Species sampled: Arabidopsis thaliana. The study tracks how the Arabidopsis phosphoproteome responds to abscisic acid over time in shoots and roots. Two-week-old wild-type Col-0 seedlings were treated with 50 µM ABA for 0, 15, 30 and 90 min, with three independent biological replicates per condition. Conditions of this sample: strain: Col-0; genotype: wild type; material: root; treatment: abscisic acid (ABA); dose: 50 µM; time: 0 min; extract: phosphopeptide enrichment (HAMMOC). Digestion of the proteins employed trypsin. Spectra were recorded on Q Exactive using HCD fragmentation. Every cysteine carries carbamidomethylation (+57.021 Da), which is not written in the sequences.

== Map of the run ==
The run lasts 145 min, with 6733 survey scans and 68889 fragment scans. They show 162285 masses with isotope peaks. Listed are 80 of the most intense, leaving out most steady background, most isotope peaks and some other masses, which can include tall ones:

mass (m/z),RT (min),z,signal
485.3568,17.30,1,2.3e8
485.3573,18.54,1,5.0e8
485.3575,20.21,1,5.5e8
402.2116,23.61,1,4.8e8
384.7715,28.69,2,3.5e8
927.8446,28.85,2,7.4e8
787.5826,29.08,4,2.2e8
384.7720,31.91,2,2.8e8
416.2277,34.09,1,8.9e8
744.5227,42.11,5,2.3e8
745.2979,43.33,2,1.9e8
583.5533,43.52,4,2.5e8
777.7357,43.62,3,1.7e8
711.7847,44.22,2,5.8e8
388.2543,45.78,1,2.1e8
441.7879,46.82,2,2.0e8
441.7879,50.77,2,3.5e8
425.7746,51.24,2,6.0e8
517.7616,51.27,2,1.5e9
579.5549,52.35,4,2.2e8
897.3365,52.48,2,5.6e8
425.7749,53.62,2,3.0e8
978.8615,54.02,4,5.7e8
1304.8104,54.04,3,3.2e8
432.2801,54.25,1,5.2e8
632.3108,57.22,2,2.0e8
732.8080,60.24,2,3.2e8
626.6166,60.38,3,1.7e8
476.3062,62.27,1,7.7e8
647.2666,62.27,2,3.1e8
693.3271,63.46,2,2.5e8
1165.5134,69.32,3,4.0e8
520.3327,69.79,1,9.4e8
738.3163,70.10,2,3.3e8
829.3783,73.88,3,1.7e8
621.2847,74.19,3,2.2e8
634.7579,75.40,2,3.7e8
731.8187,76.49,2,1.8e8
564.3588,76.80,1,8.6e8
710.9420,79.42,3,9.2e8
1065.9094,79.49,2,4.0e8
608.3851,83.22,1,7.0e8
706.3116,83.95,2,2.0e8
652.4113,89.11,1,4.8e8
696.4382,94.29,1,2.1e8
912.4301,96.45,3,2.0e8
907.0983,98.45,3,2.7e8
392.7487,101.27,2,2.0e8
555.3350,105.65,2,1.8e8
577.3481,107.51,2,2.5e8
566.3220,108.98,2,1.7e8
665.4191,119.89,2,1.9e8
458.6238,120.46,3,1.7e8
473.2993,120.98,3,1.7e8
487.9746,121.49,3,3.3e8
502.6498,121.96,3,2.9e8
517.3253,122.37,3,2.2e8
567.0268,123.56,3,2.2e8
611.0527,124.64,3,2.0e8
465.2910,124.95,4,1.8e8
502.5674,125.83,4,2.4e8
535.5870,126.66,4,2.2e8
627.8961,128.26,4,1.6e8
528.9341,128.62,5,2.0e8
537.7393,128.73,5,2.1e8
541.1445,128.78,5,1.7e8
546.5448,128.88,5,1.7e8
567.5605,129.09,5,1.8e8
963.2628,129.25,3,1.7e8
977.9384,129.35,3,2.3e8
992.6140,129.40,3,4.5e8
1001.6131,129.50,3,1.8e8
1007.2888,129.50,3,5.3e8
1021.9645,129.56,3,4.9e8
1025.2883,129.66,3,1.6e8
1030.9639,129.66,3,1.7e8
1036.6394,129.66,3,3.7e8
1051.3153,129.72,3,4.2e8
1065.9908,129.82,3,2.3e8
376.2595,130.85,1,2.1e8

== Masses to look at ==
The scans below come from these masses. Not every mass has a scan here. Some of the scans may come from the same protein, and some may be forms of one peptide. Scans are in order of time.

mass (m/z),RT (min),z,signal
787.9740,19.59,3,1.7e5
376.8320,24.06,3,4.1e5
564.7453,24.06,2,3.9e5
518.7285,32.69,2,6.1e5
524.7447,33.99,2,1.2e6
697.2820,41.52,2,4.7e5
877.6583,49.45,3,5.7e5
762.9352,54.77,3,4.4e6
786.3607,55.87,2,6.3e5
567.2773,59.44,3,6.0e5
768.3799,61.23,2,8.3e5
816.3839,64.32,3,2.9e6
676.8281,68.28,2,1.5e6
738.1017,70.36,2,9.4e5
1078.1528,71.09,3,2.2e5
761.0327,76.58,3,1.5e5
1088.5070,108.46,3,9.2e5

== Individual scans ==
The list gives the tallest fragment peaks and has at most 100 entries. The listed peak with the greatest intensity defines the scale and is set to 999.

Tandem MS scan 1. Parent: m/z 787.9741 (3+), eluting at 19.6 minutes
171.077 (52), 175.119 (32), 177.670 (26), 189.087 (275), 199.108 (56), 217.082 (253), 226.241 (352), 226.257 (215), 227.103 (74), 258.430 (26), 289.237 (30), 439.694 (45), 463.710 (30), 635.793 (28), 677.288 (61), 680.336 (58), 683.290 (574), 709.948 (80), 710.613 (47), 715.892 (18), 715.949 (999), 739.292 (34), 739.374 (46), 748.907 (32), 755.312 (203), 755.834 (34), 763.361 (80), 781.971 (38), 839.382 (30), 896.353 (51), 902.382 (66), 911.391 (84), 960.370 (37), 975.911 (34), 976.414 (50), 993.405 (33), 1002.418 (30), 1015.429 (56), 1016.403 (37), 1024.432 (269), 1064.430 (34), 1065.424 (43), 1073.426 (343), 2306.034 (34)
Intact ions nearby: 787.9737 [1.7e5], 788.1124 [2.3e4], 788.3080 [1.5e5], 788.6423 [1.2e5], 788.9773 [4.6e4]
Fragment assignments:
| m/z | ion |
|---|---|
| 175.119 | y1 |
| 189.087 | a2 |
| 217.082 | b2 |
| 439.694 | y7 2+ |
| 715.949 | y17 3+ |
| 755.312 | precursor-H3PO4 3+ |
| 763.361 | y6 |
| 781.971 | precursor-H2O 3+ |
| 911.391 | y15-H3PO4 2+ |
| 960.370 | y15 2+ |
| 975.911 | y16-H3PO4 2+ |
| 976.414 | y16-H3PO4 2+ isotope |
| 993.405 | y8 |
| 1024.432 | y17-H3PO4 2+ |
| 1064.430 | y17-H2O 2+ |
| 1073.426 | y17 2+ |
Best candidate: SEPEETKEET(ph)EDDDEESKR [uncertain, 50%]; or SEPEET(ph)KEETEDDDEESKR [uncertain, 40%]
Protein: Srp40 C-terminal domain-containing protein (At5g57120, A0A178UMD7)

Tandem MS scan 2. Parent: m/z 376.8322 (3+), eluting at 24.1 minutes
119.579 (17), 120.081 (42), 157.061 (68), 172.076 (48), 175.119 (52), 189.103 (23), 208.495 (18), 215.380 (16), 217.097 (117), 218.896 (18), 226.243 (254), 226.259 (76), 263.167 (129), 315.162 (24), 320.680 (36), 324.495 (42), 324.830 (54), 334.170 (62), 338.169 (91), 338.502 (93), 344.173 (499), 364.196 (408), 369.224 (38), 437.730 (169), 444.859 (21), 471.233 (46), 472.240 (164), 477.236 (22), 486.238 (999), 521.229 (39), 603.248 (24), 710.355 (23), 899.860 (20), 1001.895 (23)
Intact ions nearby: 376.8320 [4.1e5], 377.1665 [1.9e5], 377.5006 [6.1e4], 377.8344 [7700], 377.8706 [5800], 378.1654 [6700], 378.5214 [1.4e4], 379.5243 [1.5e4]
Fragment assignments:
| m/z | ion |
|---|---|
| 120.081 | Imm-F |
| 157.061 | b2-H3PO4 |
| 175.119 | y1 |
| 263.167 | y4 2+ |
| 320.680 | y5 2+ |
| 344.173 | precursor-H3PO4 3+ |
| 364.196 | y6 2+ |
| 369.224 | y3 |
| 437.730 | y7 2+ |
| 472.240 | y8-H3PO4 2+ |
| 521.229 | y8 2+ |
| 710.355 | y6-NH3 |
Best candidate: SS(ph)FSDRPPR [secure, 99%]
Protein: Uncharacterized protein At3g27210 (Y-2, Q9LK32)

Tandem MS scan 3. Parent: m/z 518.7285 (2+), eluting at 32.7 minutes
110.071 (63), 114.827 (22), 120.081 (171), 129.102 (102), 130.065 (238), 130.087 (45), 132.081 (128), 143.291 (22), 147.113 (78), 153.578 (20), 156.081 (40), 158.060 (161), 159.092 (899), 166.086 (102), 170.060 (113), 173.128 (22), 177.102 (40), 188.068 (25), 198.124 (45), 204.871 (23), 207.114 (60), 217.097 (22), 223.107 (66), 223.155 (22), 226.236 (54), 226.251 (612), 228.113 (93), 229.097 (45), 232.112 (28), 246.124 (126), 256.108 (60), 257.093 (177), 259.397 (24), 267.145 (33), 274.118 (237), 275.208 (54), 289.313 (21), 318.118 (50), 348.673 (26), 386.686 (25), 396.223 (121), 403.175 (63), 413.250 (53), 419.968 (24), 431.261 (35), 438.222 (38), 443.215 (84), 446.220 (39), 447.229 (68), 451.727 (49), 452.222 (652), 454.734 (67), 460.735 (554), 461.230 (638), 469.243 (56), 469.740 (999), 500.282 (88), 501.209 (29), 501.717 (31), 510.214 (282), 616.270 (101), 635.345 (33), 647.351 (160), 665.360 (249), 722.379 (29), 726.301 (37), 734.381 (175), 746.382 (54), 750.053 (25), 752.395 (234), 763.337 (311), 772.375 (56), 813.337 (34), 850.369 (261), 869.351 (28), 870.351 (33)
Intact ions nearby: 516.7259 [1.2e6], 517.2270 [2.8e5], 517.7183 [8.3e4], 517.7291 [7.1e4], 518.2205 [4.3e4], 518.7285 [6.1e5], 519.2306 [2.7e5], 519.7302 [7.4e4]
Fragment assignments:
| m/z | ion |
|---|---|
| 120.081 | Imm-F |
| 129.102 | y1-H2O |
| 130.087 | y1-NH3 |
| 147.113 | y1 |
| 159.092 | Imm-W |
| 246.124 | a2 |
| 256.108 | b2-H2O |
| 274.118 | b2 |
| 275.208 | y2 |
| 403.175 | b3-H2O |
| 431.261 | y4-H3PO4 |
| 469.740 | precursor-H3PO4 2+ |
| 510.214 | precursor-NH3 2+ |
| 616.270 | y5 |
| 665.360 | y6-H3PO4 |
| 752.395 | y7-H3PO4 |
| 763.337 | y6 |
| 850.369 | y7 |
Best candidate: WSFSSS(ph)KK [uncertain, 40%]; or WSFSS(ph)SKK [outside chance, 35%]; or WSFS(ph)SSKK [outside chance, 15%]
Protein: Uncharacterized protein At3g27210 (Y-2, Q9LK32)

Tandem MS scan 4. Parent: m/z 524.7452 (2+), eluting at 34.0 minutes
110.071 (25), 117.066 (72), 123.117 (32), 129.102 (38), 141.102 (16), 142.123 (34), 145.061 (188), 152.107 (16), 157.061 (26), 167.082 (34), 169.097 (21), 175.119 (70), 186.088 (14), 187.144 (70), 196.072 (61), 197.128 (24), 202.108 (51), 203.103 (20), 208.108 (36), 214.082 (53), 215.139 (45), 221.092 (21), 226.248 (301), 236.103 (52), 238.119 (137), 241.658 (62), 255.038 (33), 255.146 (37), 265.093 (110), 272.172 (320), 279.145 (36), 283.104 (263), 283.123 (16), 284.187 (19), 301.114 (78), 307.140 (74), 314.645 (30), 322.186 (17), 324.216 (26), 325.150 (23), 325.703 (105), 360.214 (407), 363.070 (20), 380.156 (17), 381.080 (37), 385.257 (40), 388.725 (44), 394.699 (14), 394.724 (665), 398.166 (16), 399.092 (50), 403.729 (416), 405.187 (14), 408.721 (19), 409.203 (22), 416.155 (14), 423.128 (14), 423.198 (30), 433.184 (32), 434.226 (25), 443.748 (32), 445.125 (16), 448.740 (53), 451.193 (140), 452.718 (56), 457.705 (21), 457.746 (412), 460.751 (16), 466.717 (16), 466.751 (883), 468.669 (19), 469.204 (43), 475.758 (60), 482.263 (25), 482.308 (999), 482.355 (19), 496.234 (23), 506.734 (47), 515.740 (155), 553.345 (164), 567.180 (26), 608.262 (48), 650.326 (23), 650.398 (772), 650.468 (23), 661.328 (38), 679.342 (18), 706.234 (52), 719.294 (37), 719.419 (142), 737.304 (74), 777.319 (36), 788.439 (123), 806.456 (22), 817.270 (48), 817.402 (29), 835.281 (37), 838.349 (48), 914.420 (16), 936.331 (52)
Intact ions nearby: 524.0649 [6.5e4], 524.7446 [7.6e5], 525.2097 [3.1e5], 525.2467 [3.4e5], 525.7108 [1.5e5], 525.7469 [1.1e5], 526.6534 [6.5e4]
Fragment assignments:
| m/z | ion |
|---|---|
| 117.066 | a2 |
| 141.102 | internal PA-CO |
| 145.061 | b2 |
| 169.097 | internal PA |
| 175.119 | y1 |
| 214.082 | b3-H2O |
| 255.038 | internal SS(ph) |
| 255.146 | y2-NH3 |
| 272.172 | y2 |
| 301.114 | b4-H3PO4 |
| 325.703 | y6 2+ |
| 360.214 | y7-H3PO4 2+ |
| 381.080 | b4-H2O |
| 385.257 | y3 |
| 398.166 | b5-H3PO4 |
| 399.092 | b4 |
| 403.729 | y8-H3PO4 2+ |
| 409.203 | y7 2+ |
| 423.128 | internal SS(ph)PA |
| 452.718 | y8 2+ |
| 469.204 | b6-H3PO4 |
| 475.758 | precursor-H3PO4 2+ |
| 482.308 | y4 |
| 496.234 | y9 2+ |
| 515.740 | precursor-H2O 2+ |
| 553.345 | y5 |
| 567.180 | b6 |
| 650.398 | y6 |
| 679.342 | b8-H3PO4 |
| 719.419 | y7-H3PO4 |
| 777.319 | b8 |
| 806.456 | y8-H3PO4 |
| 817.402 | y7 |
Best candidate: GSSS(ph)PAPLPR [secure, 99%]
Protein: Uncharacterized protein At3g27210 (Y-2, Q9LK32)

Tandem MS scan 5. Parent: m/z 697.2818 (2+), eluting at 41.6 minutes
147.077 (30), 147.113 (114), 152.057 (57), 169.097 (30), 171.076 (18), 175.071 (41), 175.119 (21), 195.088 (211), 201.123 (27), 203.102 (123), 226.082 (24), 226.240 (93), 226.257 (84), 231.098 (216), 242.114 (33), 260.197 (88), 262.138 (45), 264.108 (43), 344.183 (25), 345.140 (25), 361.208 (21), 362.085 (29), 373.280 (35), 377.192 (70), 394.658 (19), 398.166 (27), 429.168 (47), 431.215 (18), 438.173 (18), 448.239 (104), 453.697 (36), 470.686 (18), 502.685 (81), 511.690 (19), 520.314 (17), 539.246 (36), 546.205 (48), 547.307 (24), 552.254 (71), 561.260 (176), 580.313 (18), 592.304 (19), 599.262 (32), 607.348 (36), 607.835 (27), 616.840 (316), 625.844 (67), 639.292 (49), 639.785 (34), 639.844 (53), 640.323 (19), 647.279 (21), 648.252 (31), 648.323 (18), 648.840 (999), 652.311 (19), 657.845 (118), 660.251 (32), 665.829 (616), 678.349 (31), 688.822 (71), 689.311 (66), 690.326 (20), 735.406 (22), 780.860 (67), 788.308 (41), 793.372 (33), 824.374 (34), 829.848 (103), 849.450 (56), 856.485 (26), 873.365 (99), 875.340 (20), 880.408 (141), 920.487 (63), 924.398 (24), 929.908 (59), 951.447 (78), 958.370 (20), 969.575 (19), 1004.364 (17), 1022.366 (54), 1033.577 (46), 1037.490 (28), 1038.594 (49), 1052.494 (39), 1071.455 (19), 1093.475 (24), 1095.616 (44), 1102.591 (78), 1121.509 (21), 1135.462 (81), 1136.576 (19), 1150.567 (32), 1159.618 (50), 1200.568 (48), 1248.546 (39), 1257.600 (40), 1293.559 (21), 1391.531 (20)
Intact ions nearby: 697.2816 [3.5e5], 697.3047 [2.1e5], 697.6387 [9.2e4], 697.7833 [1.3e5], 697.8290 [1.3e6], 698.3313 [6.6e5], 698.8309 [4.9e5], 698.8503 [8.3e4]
Fragment assignments:
| m/z | ion |
|---|---|
| 147.077 | a2 |
| 147.113 | y1 |
| 175.071 | b2 |
| 262.138 | y2 |
| 344.183 | y3-NH3 |
| 345.140 | b4-H3PO4 |
| 361.208 | y3 |
| 431.215 | y4-NH3 |
| 448.239 | y4 |
| 547.307 | y5 |
| 561.260 | y11-H3PO4 2+ |
| 678.349 | y6 |
| 793.372 | y7 |
| 880.408 | y8 |
| 951.447 | y9 |
| 1052.494 | y10 |
| 1121.509 | y11-H3PO4 |
Best candidate: SSS(ph)TASDMVSVDK [favoured, 80%]; or SSST(ph)ASDMVSVDK [outside chance, 10%]
Protein: Transcription factor bHLH130 (BHLH130, Q66GR3)

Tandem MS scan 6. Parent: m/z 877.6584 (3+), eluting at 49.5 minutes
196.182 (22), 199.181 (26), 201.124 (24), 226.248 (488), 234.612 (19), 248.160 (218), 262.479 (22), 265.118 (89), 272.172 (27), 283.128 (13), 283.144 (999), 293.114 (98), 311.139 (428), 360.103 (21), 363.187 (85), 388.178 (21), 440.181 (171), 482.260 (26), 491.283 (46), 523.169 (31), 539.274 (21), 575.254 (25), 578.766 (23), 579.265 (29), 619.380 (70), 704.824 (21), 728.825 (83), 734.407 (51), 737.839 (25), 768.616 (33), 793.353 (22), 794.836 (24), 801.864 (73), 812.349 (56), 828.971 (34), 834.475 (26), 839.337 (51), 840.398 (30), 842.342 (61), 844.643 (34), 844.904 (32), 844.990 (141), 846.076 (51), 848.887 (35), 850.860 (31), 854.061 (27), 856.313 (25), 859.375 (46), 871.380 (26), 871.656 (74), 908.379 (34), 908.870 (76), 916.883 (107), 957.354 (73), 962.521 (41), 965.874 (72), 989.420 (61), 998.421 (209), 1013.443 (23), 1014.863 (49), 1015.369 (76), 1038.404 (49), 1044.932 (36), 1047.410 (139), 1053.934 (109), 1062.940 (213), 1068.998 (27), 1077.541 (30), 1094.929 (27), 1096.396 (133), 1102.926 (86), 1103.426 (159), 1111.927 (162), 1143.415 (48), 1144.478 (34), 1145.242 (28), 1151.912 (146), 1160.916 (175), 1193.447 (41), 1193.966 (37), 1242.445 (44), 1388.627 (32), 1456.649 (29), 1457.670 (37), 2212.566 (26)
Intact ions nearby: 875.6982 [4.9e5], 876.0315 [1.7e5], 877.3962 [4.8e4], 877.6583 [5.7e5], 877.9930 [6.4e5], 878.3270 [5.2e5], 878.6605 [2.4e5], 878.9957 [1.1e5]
Fragment assignments:
| m/z | ion |
|---|---|
| 248.160 | y2 |
| 265.118 | internal YE-CO |
| 283.144 | a2 |
| 293.114 | internal YE |
| 311.139 | b2 |
| 360.103 | internal DDE |
| 363.187 | y3 |
| 440.181 | b3 |
| 491.283 | y4 |
| 523.169 | internal EYDD |
| 539.274 | y9 2+ |
| 619.380 | y5 |
| 734.407 | y6 |
| 871.656 | precursor-H2O 3+ |
| 957.354 | y15 2+ |
| 962.521 | y8 |
| 965.874 | y16-H3PO4 2+ |
| 1014.863 | y16 2+ |
| 1015.369 | y16 2+ isotope |
| 1047.410 | y17-H3PO4 2+ |
| 1077.541 | y9 |
| 1096.396 | y17 2+ |
| 1111.927 | y18-H3PO4 2+ |
| 1143.415 | b18-H3PO4 2+ |
| 1151.912 | y18-H2O 2+ |
| 1160.916 | y18 2+ |
| 1242.445 | y19 2+ |
Best candidate: FYEYDDES(ph)S(ph)EEDEVDKKDTK [secure, 99%]
Protein: KRR1 family protein (At3g24080, F4J5D3)

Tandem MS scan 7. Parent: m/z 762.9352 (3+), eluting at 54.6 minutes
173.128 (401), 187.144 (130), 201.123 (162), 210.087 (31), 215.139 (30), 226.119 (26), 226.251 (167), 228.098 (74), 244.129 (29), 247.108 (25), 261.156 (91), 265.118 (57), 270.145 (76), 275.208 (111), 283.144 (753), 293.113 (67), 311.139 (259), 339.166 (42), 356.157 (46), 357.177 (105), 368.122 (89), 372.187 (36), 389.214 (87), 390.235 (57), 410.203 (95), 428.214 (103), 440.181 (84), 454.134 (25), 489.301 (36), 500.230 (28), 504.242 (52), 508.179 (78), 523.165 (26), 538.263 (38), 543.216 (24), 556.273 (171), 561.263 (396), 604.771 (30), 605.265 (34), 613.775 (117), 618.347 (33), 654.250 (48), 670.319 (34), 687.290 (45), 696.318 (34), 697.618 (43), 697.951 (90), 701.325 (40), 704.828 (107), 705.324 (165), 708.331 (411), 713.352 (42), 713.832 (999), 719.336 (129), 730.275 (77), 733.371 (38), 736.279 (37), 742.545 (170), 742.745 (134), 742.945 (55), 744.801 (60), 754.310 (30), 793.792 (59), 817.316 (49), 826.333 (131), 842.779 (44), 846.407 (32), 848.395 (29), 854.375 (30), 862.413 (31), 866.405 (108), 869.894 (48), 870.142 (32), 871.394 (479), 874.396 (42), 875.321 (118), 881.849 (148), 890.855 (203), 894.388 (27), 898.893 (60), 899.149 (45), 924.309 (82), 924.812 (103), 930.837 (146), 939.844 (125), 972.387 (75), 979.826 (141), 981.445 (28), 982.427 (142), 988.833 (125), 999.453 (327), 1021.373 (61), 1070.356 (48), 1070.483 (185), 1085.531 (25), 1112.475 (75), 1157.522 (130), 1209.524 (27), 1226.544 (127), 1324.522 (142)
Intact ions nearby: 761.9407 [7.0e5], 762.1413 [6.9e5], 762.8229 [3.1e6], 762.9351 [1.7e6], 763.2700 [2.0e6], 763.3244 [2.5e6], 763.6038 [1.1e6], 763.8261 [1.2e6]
Compared with scan 6, this peptide measures about 344.17 Da lighter. Shared peaks include that scan's b2 and b3. Moved by the same mass, divided by the ion's charge: that scan's y5 to 275.208 (y2 here), y6 to 390.235 (y3 here), y8 to 618.347 (y5 here), y9 to 733.371 (y6 here), y16 2+ to 842.779 (y13 2+ here).
Fragment assignments:
| m/z | ion |
|---|---|
| 275.208 | y2 |
| 283.144 | a2 |
| 311.139 | b2 |
| 390.235 | y3 |
| 440.181 | b3 |
| 489.301 | y4 |
| 523.165 | internal EYDD |
| 618.347 | y5 |
| 730.275 | precursor-H3PO4 3+ |
| 733.371 | y6 |
| 736.279 | y12-H3PO4 2+ |
| 793.792 | y13-H3PO4 2+ |
| 842.779 | y13 2+ |
| 862.413 | y7 |
| 875.321 | y14-H3PO4 2+ |
| 924.309 | y14 2+ |
| 924.812 | y14 2+ isotope |
| 939.844 | y15-H3PO4 2+ |
| 979.826 | y15-H2O 2+ |
| 988.833 | y15 2+ |
| 1021.373 | y16-H3PO4 2+ |
| 1070.356 | y16 2+ |
Best candidate: FYEYDDES(ph)S(ph)EEDEVDKK [secure, 99%]
Protein: KRR1 family protein (At3g24080, F4J5D3)

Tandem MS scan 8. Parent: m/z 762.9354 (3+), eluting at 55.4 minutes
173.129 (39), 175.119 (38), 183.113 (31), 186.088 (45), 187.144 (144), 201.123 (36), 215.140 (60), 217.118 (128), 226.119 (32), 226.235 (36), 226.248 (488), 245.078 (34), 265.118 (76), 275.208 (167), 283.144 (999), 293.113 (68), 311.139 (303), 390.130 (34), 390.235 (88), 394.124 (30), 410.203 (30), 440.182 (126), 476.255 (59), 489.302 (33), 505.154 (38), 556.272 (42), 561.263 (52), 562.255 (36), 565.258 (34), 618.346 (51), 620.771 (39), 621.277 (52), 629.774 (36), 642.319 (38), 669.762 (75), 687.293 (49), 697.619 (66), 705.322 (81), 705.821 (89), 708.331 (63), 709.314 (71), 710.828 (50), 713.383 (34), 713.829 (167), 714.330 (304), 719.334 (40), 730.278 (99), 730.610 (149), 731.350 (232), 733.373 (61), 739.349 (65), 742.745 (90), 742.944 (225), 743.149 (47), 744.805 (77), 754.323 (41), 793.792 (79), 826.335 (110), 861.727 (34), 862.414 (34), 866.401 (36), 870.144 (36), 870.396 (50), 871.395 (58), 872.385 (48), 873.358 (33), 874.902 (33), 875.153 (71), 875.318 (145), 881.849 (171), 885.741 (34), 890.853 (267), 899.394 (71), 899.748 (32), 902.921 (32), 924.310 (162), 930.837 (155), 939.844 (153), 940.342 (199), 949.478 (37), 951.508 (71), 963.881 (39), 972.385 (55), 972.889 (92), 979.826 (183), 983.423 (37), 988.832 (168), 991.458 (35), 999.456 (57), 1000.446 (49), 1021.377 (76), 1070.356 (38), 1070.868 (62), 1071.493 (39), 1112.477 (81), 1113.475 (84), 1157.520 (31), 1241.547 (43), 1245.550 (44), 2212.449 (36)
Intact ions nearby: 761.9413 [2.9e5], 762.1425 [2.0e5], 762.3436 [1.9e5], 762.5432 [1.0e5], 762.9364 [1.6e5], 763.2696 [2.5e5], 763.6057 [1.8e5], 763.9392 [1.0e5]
Same precursor as scan 7. The peaks in common include that scan's y3, y4, y5, y6, y7, y14 2+, y15 2+ and y16 2+.
Fragment assignments:
| m/z | ion |
|---|---|
| 275.208 | y2 |
| 283.144 | a2 |
| 311.139 | b2 |
| 390.235 | y3 |
| 394.124 | internal YDD |
| 440.182 | b3 |
| 489.302 | y4 |
| 618.346 | y5 |
| 730.278 | precursor-H3PO4 3+ |
| 730.610 | precursor-H3PO4 3+ isotope |
| 733.373 | y6 |
| 793.792 | y13-H3PO4 2+ |
| 862.414 | y7 |
| 875.318 | y14-H3PO4 2+ |
| 924.310 | y14 2+ |
| 939.844 | y15-H3PO4 2+ |
| 940.342 | y15-H3PO4 2+ isotope |
| 979.826 | y15-H2O 2+ |
| 988.832 | y15 2+ |
| 991.458 | y8 |
| 1021.377 | y16-H3PO4 2+ |
| 1070.356 | y16 2+ |
Best candidate: FYEYDDES(ph)S(ph)EEDEVDKK [probable, 95%]
Protein: KRR1 family protein (At3g24080, F4J5D3)

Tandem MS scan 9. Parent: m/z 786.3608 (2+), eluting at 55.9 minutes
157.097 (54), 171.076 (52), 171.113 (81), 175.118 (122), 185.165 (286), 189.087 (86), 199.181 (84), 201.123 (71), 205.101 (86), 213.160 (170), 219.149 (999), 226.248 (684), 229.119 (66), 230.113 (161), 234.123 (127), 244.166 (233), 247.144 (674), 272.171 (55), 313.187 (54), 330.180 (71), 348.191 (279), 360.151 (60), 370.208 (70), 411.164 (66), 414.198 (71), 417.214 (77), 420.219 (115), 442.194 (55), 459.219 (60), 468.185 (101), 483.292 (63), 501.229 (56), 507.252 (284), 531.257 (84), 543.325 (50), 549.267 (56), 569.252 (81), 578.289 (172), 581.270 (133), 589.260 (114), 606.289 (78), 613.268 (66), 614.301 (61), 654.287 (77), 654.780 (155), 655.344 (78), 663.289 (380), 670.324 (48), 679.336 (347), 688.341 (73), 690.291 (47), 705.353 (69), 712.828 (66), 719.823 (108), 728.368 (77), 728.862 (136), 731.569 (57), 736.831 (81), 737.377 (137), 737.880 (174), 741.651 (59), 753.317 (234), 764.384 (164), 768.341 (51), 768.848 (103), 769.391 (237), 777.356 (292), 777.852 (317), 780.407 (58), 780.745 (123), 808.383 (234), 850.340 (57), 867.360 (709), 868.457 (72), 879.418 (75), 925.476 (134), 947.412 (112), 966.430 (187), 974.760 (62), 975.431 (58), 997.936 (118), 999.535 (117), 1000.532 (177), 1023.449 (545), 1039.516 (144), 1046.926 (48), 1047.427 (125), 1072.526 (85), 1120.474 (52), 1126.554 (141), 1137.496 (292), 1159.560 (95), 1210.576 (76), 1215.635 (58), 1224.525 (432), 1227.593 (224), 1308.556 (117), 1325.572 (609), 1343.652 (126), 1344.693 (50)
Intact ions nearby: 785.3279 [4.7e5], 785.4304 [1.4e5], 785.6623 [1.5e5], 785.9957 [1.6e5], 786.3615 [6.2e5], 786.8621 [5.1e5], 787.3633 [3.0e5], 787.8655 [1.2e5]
Fragment assignments:
| m/z | ion |
|---|---|
| 157.097 | internal GV |
| 171.076 | internal TS-H2O |
| 171.113 | internal LG |
| 189.087 | internal TS |
| 201.123 | internal VT |
| 219.149 | a2 |
| 229.119 | internal DL |
| 244.166 | y2 |
| 247.144 | b2 |
| 313.187 | y3-H3PO4 |
| 330.180 | b3-H2O |
| 348.191 | b3 |
| 360.151 | internal TSNG |
| 370.208 | y4-H3PO4 |
| 411.164 | y3 |
| 417.214 | b4-H2O |
| 468.185 | y4 |
| 483.292 | y5-H3PO4 |
| 531.257 | b5-H2O |
| 549.267 | b5 |
| 569.252 | y11 2+ |
| 581.270 | y5 |
| 589.260 | b6-NH3 |
| 606.289 | b6 |
| 614.301 | y13-H3PO4 2+ |
| 654.287 | y13-H2O 2+ |
| 654.780 | y13-NH3 2+ |
| 655.344 | y7-H3PO4 |
| 663.289 | y13 2+ |
| 705.353 | b7 |
| 712.828 | y14 2+ |
| 737.377 | precursor-H3PO4 2+ |
| 737.880 | precursor-H3PO4 2+ isotope |
| 753.317 | y7 |
| 777.356 | precursor-H2O 2+ |
| 777.852 | precursor-NH3 2+ |
| 850.340 | y8-NH3 |
| 867.360 | y8 |
| 868.457 | y9-H3PO4 |
| 925.476 | y10-H3PO4 |
| 966.430 | y9 |
| 1023.449 | y10 |
| 1039.516 | y11-H3PO4 |
| 1120.474 | y11-NH3 |
| 1126.554 | y12-H3PO4 |
| 1137.496 | y11 |
| 1224.525 | y12 |
| 1227.593 | y13-H3PO4 |
| 1308.556 | y13-NH3 |
| 1325.572 | y13 |
Best candidate: FVTSNGVNGDLGS(ph)PK [secure, 99%]
Protein: Transcription factor bHLH130 (BHLH130, Q66GR3)

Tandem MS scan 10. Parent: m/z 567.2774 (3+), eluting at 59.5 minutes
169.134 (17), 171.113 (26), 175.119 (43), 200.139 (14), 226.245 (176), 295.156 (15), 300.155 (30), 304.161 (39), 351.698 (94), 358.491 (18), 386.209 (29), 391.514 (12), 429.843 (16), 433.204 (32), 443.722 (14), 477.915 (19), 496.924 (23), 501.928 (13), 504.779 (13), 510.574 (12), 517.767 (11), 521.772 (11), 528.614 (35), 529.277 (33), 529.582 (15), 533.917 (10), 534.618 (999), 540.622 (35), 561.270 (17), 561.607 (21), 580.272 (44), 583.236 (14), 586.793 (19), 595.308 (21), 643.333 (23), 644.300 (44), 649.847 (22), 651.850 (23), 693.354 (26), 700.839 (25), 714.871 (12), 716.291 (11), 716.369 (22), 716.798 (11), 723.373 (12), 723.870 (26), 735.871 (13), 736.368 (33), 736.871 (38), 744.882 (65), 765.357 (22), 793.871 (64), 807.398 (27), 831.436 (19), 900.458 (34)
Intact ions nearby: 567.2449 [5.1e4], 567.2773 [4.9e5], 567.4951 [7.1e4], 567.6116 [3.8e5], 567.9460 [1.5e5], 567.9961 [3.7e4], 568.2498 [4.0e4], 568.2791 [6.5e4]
Fragment assignments:
| m/z | ion |
|---|---|
| 171.113 | b2 |
| 175.119 | y1 |
| 295.156 | y4 2+ |
| 300.155 | b3 |
| 304.161 | y2 |
| 351.698 | y5 2+ |
| 386.209 | y6-H3PO4 2+ |
| 433.204 | y3 |
| 443.722 | y7-H3PO4 2+ |
| 510.574 | y11 3+ |
| 521.772 | y8-H3PO4 2+ |
| 529.582 | y12 3+ |
| 534.618 | precursor-H3PO4 3+ |
| 561.270 | precursor-H2O 3+ |
| 561.607 | precursor-NH3 3+ |
| 595.308 | y9-H3PO4 2+ |
| 644.300 | y9 2+ |
| 649.847 | b11-H3PO4 2+ |
| 651.850 | y10-H3PO4 2+ |
| 700.839 | y10 2+ |
| 716.369 | y11-H3PO4 2+ |
| 744.882 | y12-H3PO4 2+ |
| 765.357 | y11 2+ |
| 793.871 | y12 2+ |
| 831.436 | b7 |
| 900.458 | b8-H3PO4 |
Best candidate: LGELFRDS(ph)IREER [secure, 99%]
Protein: Uncharacterized protein At3g27210 (Y-2, Q9LK32)

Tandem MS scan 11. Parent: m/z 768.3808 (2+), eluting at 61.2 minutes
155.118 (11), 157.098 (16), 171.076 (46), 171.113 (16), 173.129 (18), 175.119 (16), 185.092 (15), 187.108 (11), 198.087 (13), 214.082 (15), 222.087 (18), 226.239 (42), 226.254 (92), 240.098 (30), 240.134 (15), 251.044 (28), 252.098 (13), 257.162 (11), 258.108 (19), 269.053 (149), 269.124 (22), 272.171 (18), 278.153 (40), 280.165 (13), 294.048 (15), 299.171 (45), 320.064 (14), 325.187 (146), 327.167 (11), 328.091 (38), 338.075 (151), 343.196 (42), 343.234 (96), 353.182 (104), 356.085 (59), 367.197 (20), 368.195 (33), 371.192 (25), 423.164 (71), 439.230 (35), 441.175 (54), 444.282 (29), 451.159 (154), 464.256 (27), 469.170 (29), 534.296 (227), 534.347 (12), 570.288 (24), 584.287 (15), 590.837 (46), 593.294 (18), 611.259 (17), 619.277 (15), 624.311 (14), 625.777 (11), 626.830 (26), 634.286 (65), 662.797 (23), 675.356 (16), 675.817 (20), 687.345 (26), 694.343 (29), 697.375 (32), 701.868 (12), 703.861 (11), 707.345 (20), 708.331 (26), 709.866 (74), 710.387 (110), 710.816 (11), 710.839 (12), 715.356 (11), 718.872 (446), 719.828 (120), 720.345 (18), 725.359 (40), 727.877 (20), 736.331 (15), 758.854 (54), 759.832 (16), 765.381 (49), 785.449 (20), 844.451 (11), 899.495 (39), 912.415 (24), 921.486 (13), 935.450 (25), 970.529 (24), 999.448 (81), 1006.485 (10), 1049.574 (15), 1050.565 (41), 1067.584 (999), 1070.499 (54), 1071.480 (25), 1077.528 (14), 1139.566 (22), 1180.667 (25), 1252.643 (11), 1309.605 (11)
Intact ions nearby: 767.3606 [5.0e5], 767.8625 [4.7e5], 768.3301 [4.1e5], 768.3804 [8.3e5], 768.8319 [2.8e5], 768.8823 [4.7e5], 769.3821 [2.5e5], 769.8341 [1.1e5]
Fragment assignments:
| m/z | ion |
|---|---|
| 171.076 | b2-H3PO4 |
| 251.044 | b2-H2O |
| 258.108 | b3-H3PO4 |
| 269.053 | b2 |
| 328.091 | a3 |
| 338.075 | b3-H2O |
| 343.234 | y3 |
| 356.085 | b3 |
| 371.192 | b4-H3PO4 |
| 441.175 | a4 |
| 444.282 | y4 |
| 451.159 | b4-H2O |
| 469.170 | b4 |
| 534.296 | y10 2+ |
| 590.837 | y11 2+ |
| 624.311 | internal PANNNL |
| 785.449 | y7 |
| 899.495 | y8 |
| 970.529 | y9 |
| 1049.574 | y10-H2O |
| 1050.565 | y10-NH3 |
| 1067.584 | y10 |
| 1180.667 | y11 |
Best candidate: S(ph)TSIPANNNLTPVK [favoured, 80%]; or ST(ph)SIPANNNLTPVK [outside chance, 20%]
Protein: Uncharacterized protein At3g27210 (Y-2, Q9LK32)

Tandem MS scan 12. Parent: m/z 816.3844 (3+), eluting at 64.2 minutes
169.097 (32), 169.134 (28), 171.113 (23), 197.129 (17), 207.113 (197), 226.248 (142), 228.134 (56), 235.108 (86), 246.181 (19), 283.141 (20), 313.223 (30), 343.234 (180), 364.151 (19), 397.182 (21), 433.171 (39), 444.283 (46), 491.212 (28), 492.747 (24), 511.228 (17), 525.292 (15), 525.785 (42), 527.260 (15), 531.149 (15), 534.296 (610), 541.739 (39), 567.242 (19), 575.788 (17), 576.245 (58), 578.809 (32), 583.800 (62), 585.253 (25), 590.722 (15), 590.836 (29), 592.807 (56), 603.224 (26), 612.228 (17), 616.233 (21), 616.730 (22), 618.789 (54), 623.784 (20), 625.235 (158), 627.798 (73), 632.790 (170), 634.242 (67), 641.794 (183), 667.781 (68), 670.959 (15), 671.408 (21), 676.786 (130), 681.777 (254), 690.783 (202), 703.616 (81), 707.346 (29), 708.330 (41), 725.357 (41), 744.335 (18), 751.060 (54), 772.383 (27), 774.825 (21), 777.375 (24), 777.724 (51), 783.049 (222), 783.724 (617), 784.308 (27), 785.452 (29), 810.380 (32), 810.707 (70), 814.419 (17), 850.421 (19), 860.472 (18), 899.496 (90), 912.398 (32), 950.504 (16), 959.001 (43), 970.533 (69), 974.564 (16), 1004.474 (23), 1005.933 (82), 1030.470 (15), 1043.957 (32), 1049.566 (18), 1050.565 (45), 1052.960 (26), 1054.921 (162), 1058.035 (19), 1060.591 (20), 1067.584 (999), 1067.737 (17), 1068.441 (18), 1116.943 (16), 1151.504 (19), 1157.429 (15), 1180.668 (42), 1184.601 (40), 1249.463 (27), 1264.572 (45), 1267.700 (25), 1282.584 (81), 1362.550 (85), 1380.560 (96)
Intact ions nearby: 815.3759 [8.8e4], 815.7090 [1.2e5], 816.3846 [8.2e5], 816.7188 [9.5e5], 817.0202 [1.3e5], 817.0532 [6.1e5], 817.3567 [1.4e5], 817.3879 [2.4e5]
Fragment assignments:
| m/z | ion |
|---|---|
| 169.097 | internal PA |
| 169.134 | internal PV-CO |
| 197.129 | internal PV |
| 207.113 | a2 |
| 228.134 | internal NL |
| 235.108 | b2 |
| 246.181 | y2 |
| 283.141 | internal PAN |
| 343.234 | y3 |
| 364.151 | b3 |
| 397.182 | internal PANN |
| 433.171 | b4-H3PO4 |
| 444.283 | y4 |
| 491.212 | b8-H3PO4 2+ |
| 511.228 | internal PANNN |
| 525.292 | y10-H2O 2+ |
| 525.785 | y10-NH3 2+ |
| 531.149 | b4 |
| 534.296 | y10 2+ |
| 541.739 | b9-H3PO4 2+ |
| 585.253 | b10-H3PO4 2+ |
| 590.722 | b9 2+ |
| 590.836 | y11 2+ |
| 625.235 | b10-H2O 2+ |
| 634.242 | b10 2+ |
| 641.794 | b11-H3PO4 2+ |
| 671.408 | y6 |
| 681.777 | b11-H2O 2+ |
| 690.783 | b11 2+ |
| 774.825 | b13 2+ |
| 783.724 | precursor-H3PO4 3+ |
| 784.308 | b6 |
| 785.452 | y7 |
| 810.380 | precursor-H2O 3+ |
| 810.707 | precursor-NH3 3+ |
| 814.419 | b7-H3PO4 |
| 899.496 | y8 |
| 912.398 | b7 |
| 959.001 | y17 2+ |
| 970.533 | y9 |
| 1043.957 | b18-H2O 2+ |
| 1049.566 | y10-H2O |
| 1050.565 | y10-NH3 |
| 1052.960 | b18 2+ |
| 1058.035 | y19-H3PO4 2+ |
| 1067.584 | y10 |
| 1180.668 | y11 |
| 1249.463 | b10-H2O |
| 1267.700 | y12 |
| 1282.584 | b11-H3PO4 |
| 1362.550 | b11-H2O |
| 1380.560 | b11 |
Best candidate: SFES(ph)PRKS(ph)TSIPANNNLTPVK [secure, 98%]
Protein: Uncharacterized protein At3g27210 (Y-2, Q9LK32)

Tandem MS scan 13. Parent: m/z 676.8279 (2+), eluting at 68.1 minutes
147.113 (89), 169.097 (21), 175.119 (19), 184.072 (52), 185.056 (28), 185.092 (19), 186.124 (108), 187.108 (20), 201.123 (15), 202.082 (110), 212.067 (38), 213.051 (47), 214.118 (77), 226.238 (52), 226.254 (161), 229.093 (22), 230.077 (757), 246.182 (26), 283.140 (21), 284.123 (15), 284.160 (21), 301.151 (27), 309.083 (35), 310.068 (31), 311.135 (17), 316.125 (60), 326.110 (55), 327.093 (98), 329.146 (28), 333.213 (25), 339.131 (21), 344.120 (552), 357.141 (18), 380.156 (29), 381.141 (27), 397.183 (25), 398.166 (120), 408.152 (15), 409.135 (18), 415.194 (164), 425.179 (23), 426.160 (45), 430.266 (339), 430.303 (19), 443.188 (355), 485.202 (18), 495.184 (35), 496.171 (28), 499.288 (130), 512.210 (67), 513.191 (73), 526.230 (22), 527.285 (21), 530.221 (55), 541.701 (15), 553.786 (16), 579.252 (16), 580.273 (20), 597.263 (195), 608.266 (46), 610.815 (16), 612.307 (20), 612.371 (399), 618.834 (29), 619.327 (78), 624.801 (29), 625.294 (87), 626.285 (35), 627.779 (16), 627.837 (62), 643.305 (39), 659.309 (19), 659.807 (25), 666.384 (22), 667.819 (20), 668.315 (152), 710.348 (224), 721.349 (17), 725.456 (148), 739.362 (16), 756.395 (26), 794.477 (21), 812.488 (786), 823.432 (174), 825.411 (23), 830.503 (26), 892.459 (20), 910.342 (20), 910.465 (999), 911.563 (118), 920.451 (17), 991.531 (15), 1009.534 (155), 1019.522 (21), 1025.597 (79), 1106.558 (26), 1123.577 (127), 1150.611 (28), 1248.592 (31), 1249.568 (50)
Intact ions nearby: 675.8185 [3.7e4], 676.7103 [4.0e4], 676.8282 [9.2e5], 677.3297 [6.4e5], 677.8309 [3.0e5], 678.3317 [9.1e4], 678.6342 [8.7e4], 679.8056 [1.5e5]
Fragment assignments:
| m/z | ion |
|---|---|
| 147.113 | y1 |
| 169.097 | internal VS-H2O |
| 185.092 | internal PS |
| 186.124 | internal NV-CO |
| 187.108 | internal VS |
| 201.123 | internal SI |
| 202.082 | a2 |
| 212.067 | b2-H2O |
| 213.051 | b2-NH3 |
| 214.118 | internal NV |
| 230.077 | b2 |
| 246.182 | y2 |
| 283.140 | internal NVS-H2O |
| 284.160 | internal PSV |
| 301.151 | internal NVS |
| 316.125 | a3 |
| 326.110 | b3-H2O |
| 327.093 | b3-NH3 |
| 329.146 | internal DNV |
| 333.213 | y3 |
| 344.120 | b3 |
| 415.194 | a4 |
| 425.179 | b4-H2O |
| 426.160 | b4-NH3 |
| 430.266 | y4 |
| 443.188 | b4 |
| 499.288 | y5-H3PO4 |
| 512.210 | b5-H2O |
| 513.191 | b5-NH3 |
| 530.221 | b5 |
| 579.252 | y5-H2O |
| 597.263 | y5 |
| 612.371 | y6-H3PO4 |
| 625.294 | b6-H2O |
| 627.837 | precursor-H3PO4 2+ |
| 643.305 | b6 |
| 667.819 | precursor-H2O 2+ |
| 668.315 | precursor-NH3 2+ |
| 710.348 | y6 |
| 725.456 | y7-H3PO4 |
| 739.362 | b7-NH3 |
| 756.395 | b7 |
| 812.488 | y8-H3PO4 |
| 823.432 | y7 |
| 825.411 | b8-H3PO4 |
| 892.459 | y8-H2O |
| 910.465 | y8 |
| 911.563 | y9-H3PO4 |
| 991.531 | y9-H2O |
| 1009.534 | y9 |
| 1025.597 | y10-H3PO4 |
| 1106.558 | y10-NH3 |
| 1123.577 | y10 |
Best candidate: NDNVSILS(ph)PSVK [secure, 99%]
Protein: Uncharacterized protein At3g27210 (Y-2, Q9LK32)

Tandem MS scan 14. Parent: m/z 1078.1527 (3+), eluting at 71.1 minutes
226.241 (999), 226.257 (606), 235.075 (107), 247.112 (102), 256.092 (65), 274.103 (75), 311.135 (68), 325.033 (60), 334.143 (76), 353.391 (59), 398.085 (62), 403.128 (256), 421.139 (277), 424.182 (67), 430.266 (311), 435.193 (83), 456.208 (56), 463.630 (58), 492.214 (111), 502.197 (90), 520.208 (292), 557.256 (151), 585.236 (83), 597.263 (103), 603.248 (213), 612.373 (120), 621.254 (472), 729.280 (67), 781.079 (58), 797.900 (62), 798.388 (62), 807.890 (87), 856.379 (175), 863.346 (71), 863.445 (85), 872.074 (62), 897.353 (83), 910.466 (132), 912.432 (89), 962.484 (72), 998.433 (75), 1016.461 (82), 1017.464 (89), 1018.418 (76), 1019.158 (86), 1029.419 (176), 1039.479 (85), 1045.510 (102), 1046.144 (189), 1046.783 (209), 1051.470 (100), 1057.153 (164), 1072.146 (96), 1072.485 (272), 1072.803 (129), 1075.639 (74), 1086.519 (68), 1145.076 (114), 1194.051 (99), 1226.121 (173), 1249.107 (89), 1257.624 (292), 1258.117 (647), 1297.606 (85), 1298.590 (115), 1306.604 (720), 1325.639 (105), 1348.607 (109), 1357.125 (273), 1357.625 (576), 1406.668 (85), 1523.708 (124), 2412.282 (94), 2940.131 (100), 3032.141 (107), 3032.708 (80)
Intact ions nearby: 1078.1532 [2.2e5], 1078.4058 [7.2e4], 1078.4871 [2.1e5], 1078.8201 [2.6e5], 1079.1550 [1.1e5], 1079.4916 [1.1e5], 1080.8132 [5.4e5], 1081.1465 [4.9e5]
Compared with scan 13, this peptide measures about 1879.80 Da heavier. The peaks in common include scan 13's y4, y5 and y8.
Fragment assignments:
| m/z | ion |
|---|---|
| 256.092 | b3-H2O |
| 274.103 | b3 |
| 334.143 | internal SM(ox)V |
| 403.128 | b4-H2O |
| 421.139 | b4 |
| 430.266 | y4 |
| 435.193 | internal SM(ox)VT |
| 456.208 | b5-CH4SO |
| 492.214 | a5 |
| 502.197 | b5-H2O |
| 520.208 | b5 |
| 557.256 | b6-CH4SO |
| 597.263 | y5 |
| 603.248 | b6-H2O |
| 612.373 | y6-H3PO4 |
| 621.254 | b6 |
| 797.900 | y14 2+ |
| 863.445 | y16-H3PO4 2+ |
| 910.466 | y8 |
| 912.432 | y16 2+ |
| 1072.146 | precursor-H2O 3+ |
| 1072.485 | precursor-NH3 3+ |
| 1257.624 | y23-H3PO4 2+ |
| 1258.117 | y23-H3PO4 2+ isotope |
| 1297.606 | y23-H2O 2+ |
| 1306.604 | y23 2+ |
| 1348.607 | y24-NH3 2+ |
| 1357.125 | y24 2+ |
| 1357.625 | y24 2+ isotope |
| 1406.668 | y25 2+ |
| 1523.708 | y27 2+ |
Best candidate: ADSM(ox)VTPESQM(ox)TVNDNKNDNVSILS(ph)PSVK [probable, 90%]
Protein: Uncharacterized protein At3g27210 (Y-2, Q9LK32)

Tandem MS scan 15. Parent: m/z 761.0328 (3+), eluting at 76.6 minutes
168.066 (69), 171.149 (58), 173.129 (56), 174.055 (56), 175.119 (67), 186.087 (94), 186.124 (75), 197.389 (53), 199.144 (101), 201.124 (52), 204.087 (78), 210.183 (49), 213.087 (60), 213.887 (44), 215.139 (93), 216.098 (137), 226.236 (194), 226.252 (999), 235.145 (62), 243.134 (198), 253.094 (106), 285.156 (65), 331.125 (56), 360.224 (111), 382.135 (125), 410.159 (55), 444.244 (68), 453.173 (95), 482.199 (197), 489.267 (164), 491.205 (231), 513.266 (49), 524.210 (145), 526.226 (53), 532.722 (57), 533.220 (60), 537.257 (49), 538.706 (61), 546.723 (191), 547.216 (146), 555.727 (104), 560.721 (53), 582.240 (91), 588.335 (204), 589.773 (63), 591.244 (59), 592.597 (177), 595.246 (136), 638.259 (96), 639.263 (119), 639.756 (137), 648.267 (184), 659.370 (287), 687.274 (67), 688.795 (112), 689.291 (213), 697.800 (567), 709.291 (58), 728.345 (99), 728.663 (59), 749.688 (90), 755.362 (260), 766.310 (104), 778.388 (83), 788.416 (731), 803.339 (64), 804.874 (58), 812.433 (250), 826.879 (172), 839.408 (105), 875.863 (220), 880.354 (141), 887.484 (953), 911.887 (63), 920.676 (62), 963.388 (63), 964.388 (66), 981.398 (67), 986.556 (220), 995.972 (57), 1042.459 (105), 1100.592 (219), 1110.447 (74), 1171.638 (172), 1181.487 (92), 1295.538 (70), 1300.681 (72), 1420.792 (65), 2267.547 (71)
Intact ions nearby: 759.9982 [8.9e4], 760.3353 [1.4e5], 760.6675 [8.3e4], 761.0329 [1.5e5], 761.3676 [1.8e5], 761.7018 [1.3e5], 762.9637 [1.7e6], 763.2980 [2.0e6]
Fragment assignments:
| m/z | ion |
|---|---|
| 171.149 | internal VV-CO |
| 186.087 | internal AN |
| 199.144 | internal VV |
| 216.098 | internal NT |
| 253.094 | b2 |
| 285.156 | internal ANV |
| 360.224 | y3 |
| 382.135 | b3 |
| 444.244 | y8 2+ |
| 453.173 | b4 |
| 482.199 | b10-H2O 2+ |
| 489.267 | y4 |
| 491.205 | b10 2+ |
| 524.210 | b5 |
| 546.723 | b11-H2O 2+ |
| 547.216 | b11-NH3 2+ |
| 555.727 | b11 2+ |
| 582.240 | b12-H2O 2+ |
| 588.335 | y5 |
| 591.244 | b12 2+ |
| 595.246 | b6 |
| 639.263 | b13-H2O 2+ |
| 639.756 | b13-NH3 2+ |
| 648.267 | b13 2+ |
| 659.370 | y6 |
| 688.795 | b14-H2O 2+ |
| 689.291 | b14-NH3 2+ |
| 697.800 | b14 2+ |
| 709.291 | b7 |
| 766.310 | b8 |
| 778.388 | y15-NH3 2+ |
| 788.416 | y7 |
| 803.339 | b16-NH3 2+ |
| 880.354 | b9 |
| 887.484 | y8 |
| 963.388 | b10-H2O |
| 964.388 | b10-H2O isotope |
| 981.398 | b10 |
| 986.556 | y9 |
| 1100.592 | y10 |
| 1110.447 | b11 |
| 1171.638 | y11 |
| 1181.487 | b12 |
| 1295.538 | b13 |
| 1300.681 | y12 |
Best candidate: DHEAAANGNTEANVVEAVENVK [probable, 90%]
Protein: Srp40 C-terminal domain-containing protein (At5g57120, A0A178UMD7)

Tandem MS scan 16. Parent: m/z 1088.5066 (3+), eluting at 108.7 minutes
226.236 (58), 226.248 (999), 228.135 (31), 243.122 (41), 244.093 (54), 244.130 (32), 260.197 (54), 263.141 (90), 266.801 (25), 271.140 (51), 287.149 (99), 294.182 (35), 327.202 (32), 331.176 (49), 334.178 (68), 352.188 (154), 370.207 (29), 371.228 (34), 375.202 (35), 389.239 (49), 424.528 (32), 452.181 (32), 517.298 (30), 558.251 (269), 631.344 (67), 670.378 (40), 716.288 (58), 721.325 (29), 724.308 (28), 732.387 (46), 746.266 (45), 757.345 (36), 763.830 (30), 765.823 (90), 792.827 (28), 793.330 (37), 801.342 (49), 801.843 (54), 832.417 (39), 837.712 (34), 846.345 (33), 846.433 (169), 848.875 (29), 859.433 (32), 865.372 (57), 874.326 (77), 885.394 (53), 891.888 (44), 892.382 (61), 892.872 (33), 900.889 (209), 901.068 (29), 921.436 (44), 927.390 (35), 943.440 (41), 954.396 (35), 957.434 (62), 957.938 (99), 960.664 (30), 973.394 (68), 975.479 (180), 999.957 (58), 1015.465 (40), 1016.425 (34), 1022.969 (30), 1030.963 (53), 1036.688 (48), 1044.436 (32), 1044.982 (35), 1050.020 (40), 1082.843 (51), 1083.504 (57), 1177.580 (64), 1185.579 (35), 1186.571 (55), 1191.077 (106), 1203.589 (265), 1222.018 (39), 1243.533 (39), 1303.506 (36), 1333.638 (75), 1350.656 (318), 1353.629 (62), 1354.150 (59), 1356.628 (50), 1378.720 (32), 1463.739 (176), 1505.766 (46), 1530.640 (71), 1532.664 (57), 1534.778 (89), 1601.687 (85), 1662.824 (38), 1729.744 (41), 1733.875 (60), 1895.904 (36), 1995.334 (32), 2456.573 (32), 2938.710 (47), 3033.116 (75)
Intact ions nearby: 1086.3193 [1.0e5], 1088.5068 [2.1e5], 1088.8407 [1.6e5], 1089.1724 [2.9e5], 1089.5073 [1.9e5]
Fragment assignments:
| m/z | ion |
|---|---|
| 228.135 | internal QV |
| 244.093 | internal EN |
| 244.130 | b2 |
| 260.197 | y2 |
| 271.140 | internal AQA |
| 370.207 | internal VAQA |
| 371.228 | y3-H2O |
| 389.239 | y3 |
| 517.298 | y4 |
| 558.251 | b5 |
| 631.344 | y5 |
| 716.288 | b12 2+ |
| 732.387 | y6 |
| 746.266 | internal PTECEE |
| 765.823 | b13 2+ |
| 792.827 | b14-NH3 2+ |
| 793.330 | b14-NH3 2+ isotope |
| 801.342 | b14 2+ |
| 801.843 | b14 2+ isotope |
| 846.433 | y7 |
| 865.372 | b15 2+ |
| 885.394 | b8 |
| 891.888 | b16-H2O 2+ |
| 892.382 | b16-NH3 2+ |
| 900.889 | b16 2+ |
| 957.434 | b17 2+ |
| 957.938 | b17 2+ isotope |
| 975.479 | y8 |
| 1030.963 | b18 2+ |
| 1082.843 | precursor-NH3 3+ |
| 1185.579 | y10-H2O |
| 1186.571 | y10-NH3 |
| 1203.589 | y10 |
| 1303.506 | b11 |
| 1333.638 | y11-NH3 |
| 1350.656 | y11 |
| 1353.629 | y23 2+ |
| 1463.739 | y12 |
| 1530.640 | b13 |
| 1534.778 | y13 |
| 1601.687 | b14 |
| 1662.824 | y14 |
| 1729.744 | b15 |
| 1733.875 | y15 |
Best candidate: DKNAEPTECEEQVAQALFDLENTNQELK [secure, 99%]
Protein: Small ribosomal subunit protein eS7x (RPS7C, Q8LD03)

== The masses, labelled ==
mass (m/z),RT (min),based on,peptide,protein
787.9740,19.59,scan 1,SEPEETKEET(ph)EDDDEESKR (site uncertain),Srp40 C-terminal domain-containing protein (A0A178UMD7)
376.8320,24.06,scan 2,SS(ph)FSDRPPR,Y-2
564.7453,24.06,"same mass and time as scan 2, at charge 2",SS(ph)FSDRPPR,Y-2
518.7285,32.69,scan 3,WSFSSS(ph)KK (site uncertain),Y-2
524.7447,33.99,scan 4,GSSS(ph)PAPLPR,Y-2
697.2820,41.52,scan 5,SSS(ph)TASDMVSVDK (site uncertain),BHLH130
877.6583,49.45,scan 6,FYEYDDES(ph)S(ph)EEDEVDKKDTK,KRR1 family protein (F4J5D3)
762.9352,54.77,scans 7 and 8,FYEYDDES(ph)S(ph)EEDEVDKK,KRR1 family protein (F4J5D3)
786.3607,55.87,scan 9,FVTSNGVNGDLGS(ph)PK,BHLH130
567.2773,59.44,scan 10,LGELFRDS(ph)IREER,Y-2
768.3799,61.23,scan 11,S(ph)TSIPANNNLTPVK (site uncertain),Y-2
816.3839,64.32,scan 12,SFES(ph)PRKS(ph)TSIPANNNLTPVK,Y-2
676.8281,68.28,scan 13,NDNVSILS(ph)PSVK,Y-2
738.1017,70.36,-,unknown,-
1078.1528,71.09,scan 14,ADSM(ox)VTPESQM(ox)TVNDNKNDNVSILS(ph)PSVK,Y-2
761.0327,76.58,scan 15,DHEAAANGNTEANVVEAVENVK,Srp40 C-terminal domain-containing protein (A0A178UMD7)
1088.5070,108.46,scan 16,DKNAEPTECEEQVAQALFDLENTNQELK,RPS7C

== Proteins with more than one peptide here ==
- Scans 1 and 15: 2 peptides of Srp40 C-terminal domain-containing protein (At5g57120, A0A178UMD7). These scans cover residues 68-89 and 180-198 of its 330 residues.
- Scans 2, 3, 4, 10, 11, 12, 13 and 14: 8 peptides of Uncharacterized protein At3g27210 (Y-2, Q9LK32). These scans cover residues 16-44, 46-66, 69-76, 117-125, 139-148 and 152-164 of its 234 residues.
- Scans 5 and 9: 2 peptides of Transcription factor bHLH130 (BHLH130, Q66GR3). These scans cover residues 48-62 and 255-267 of its 359 residues.
- Scans 6, 7 and 8: 2 peptides of KRR1 family protein (At3g24080, F4J5D3). These scans cover residues 100-119 of its 638 residues.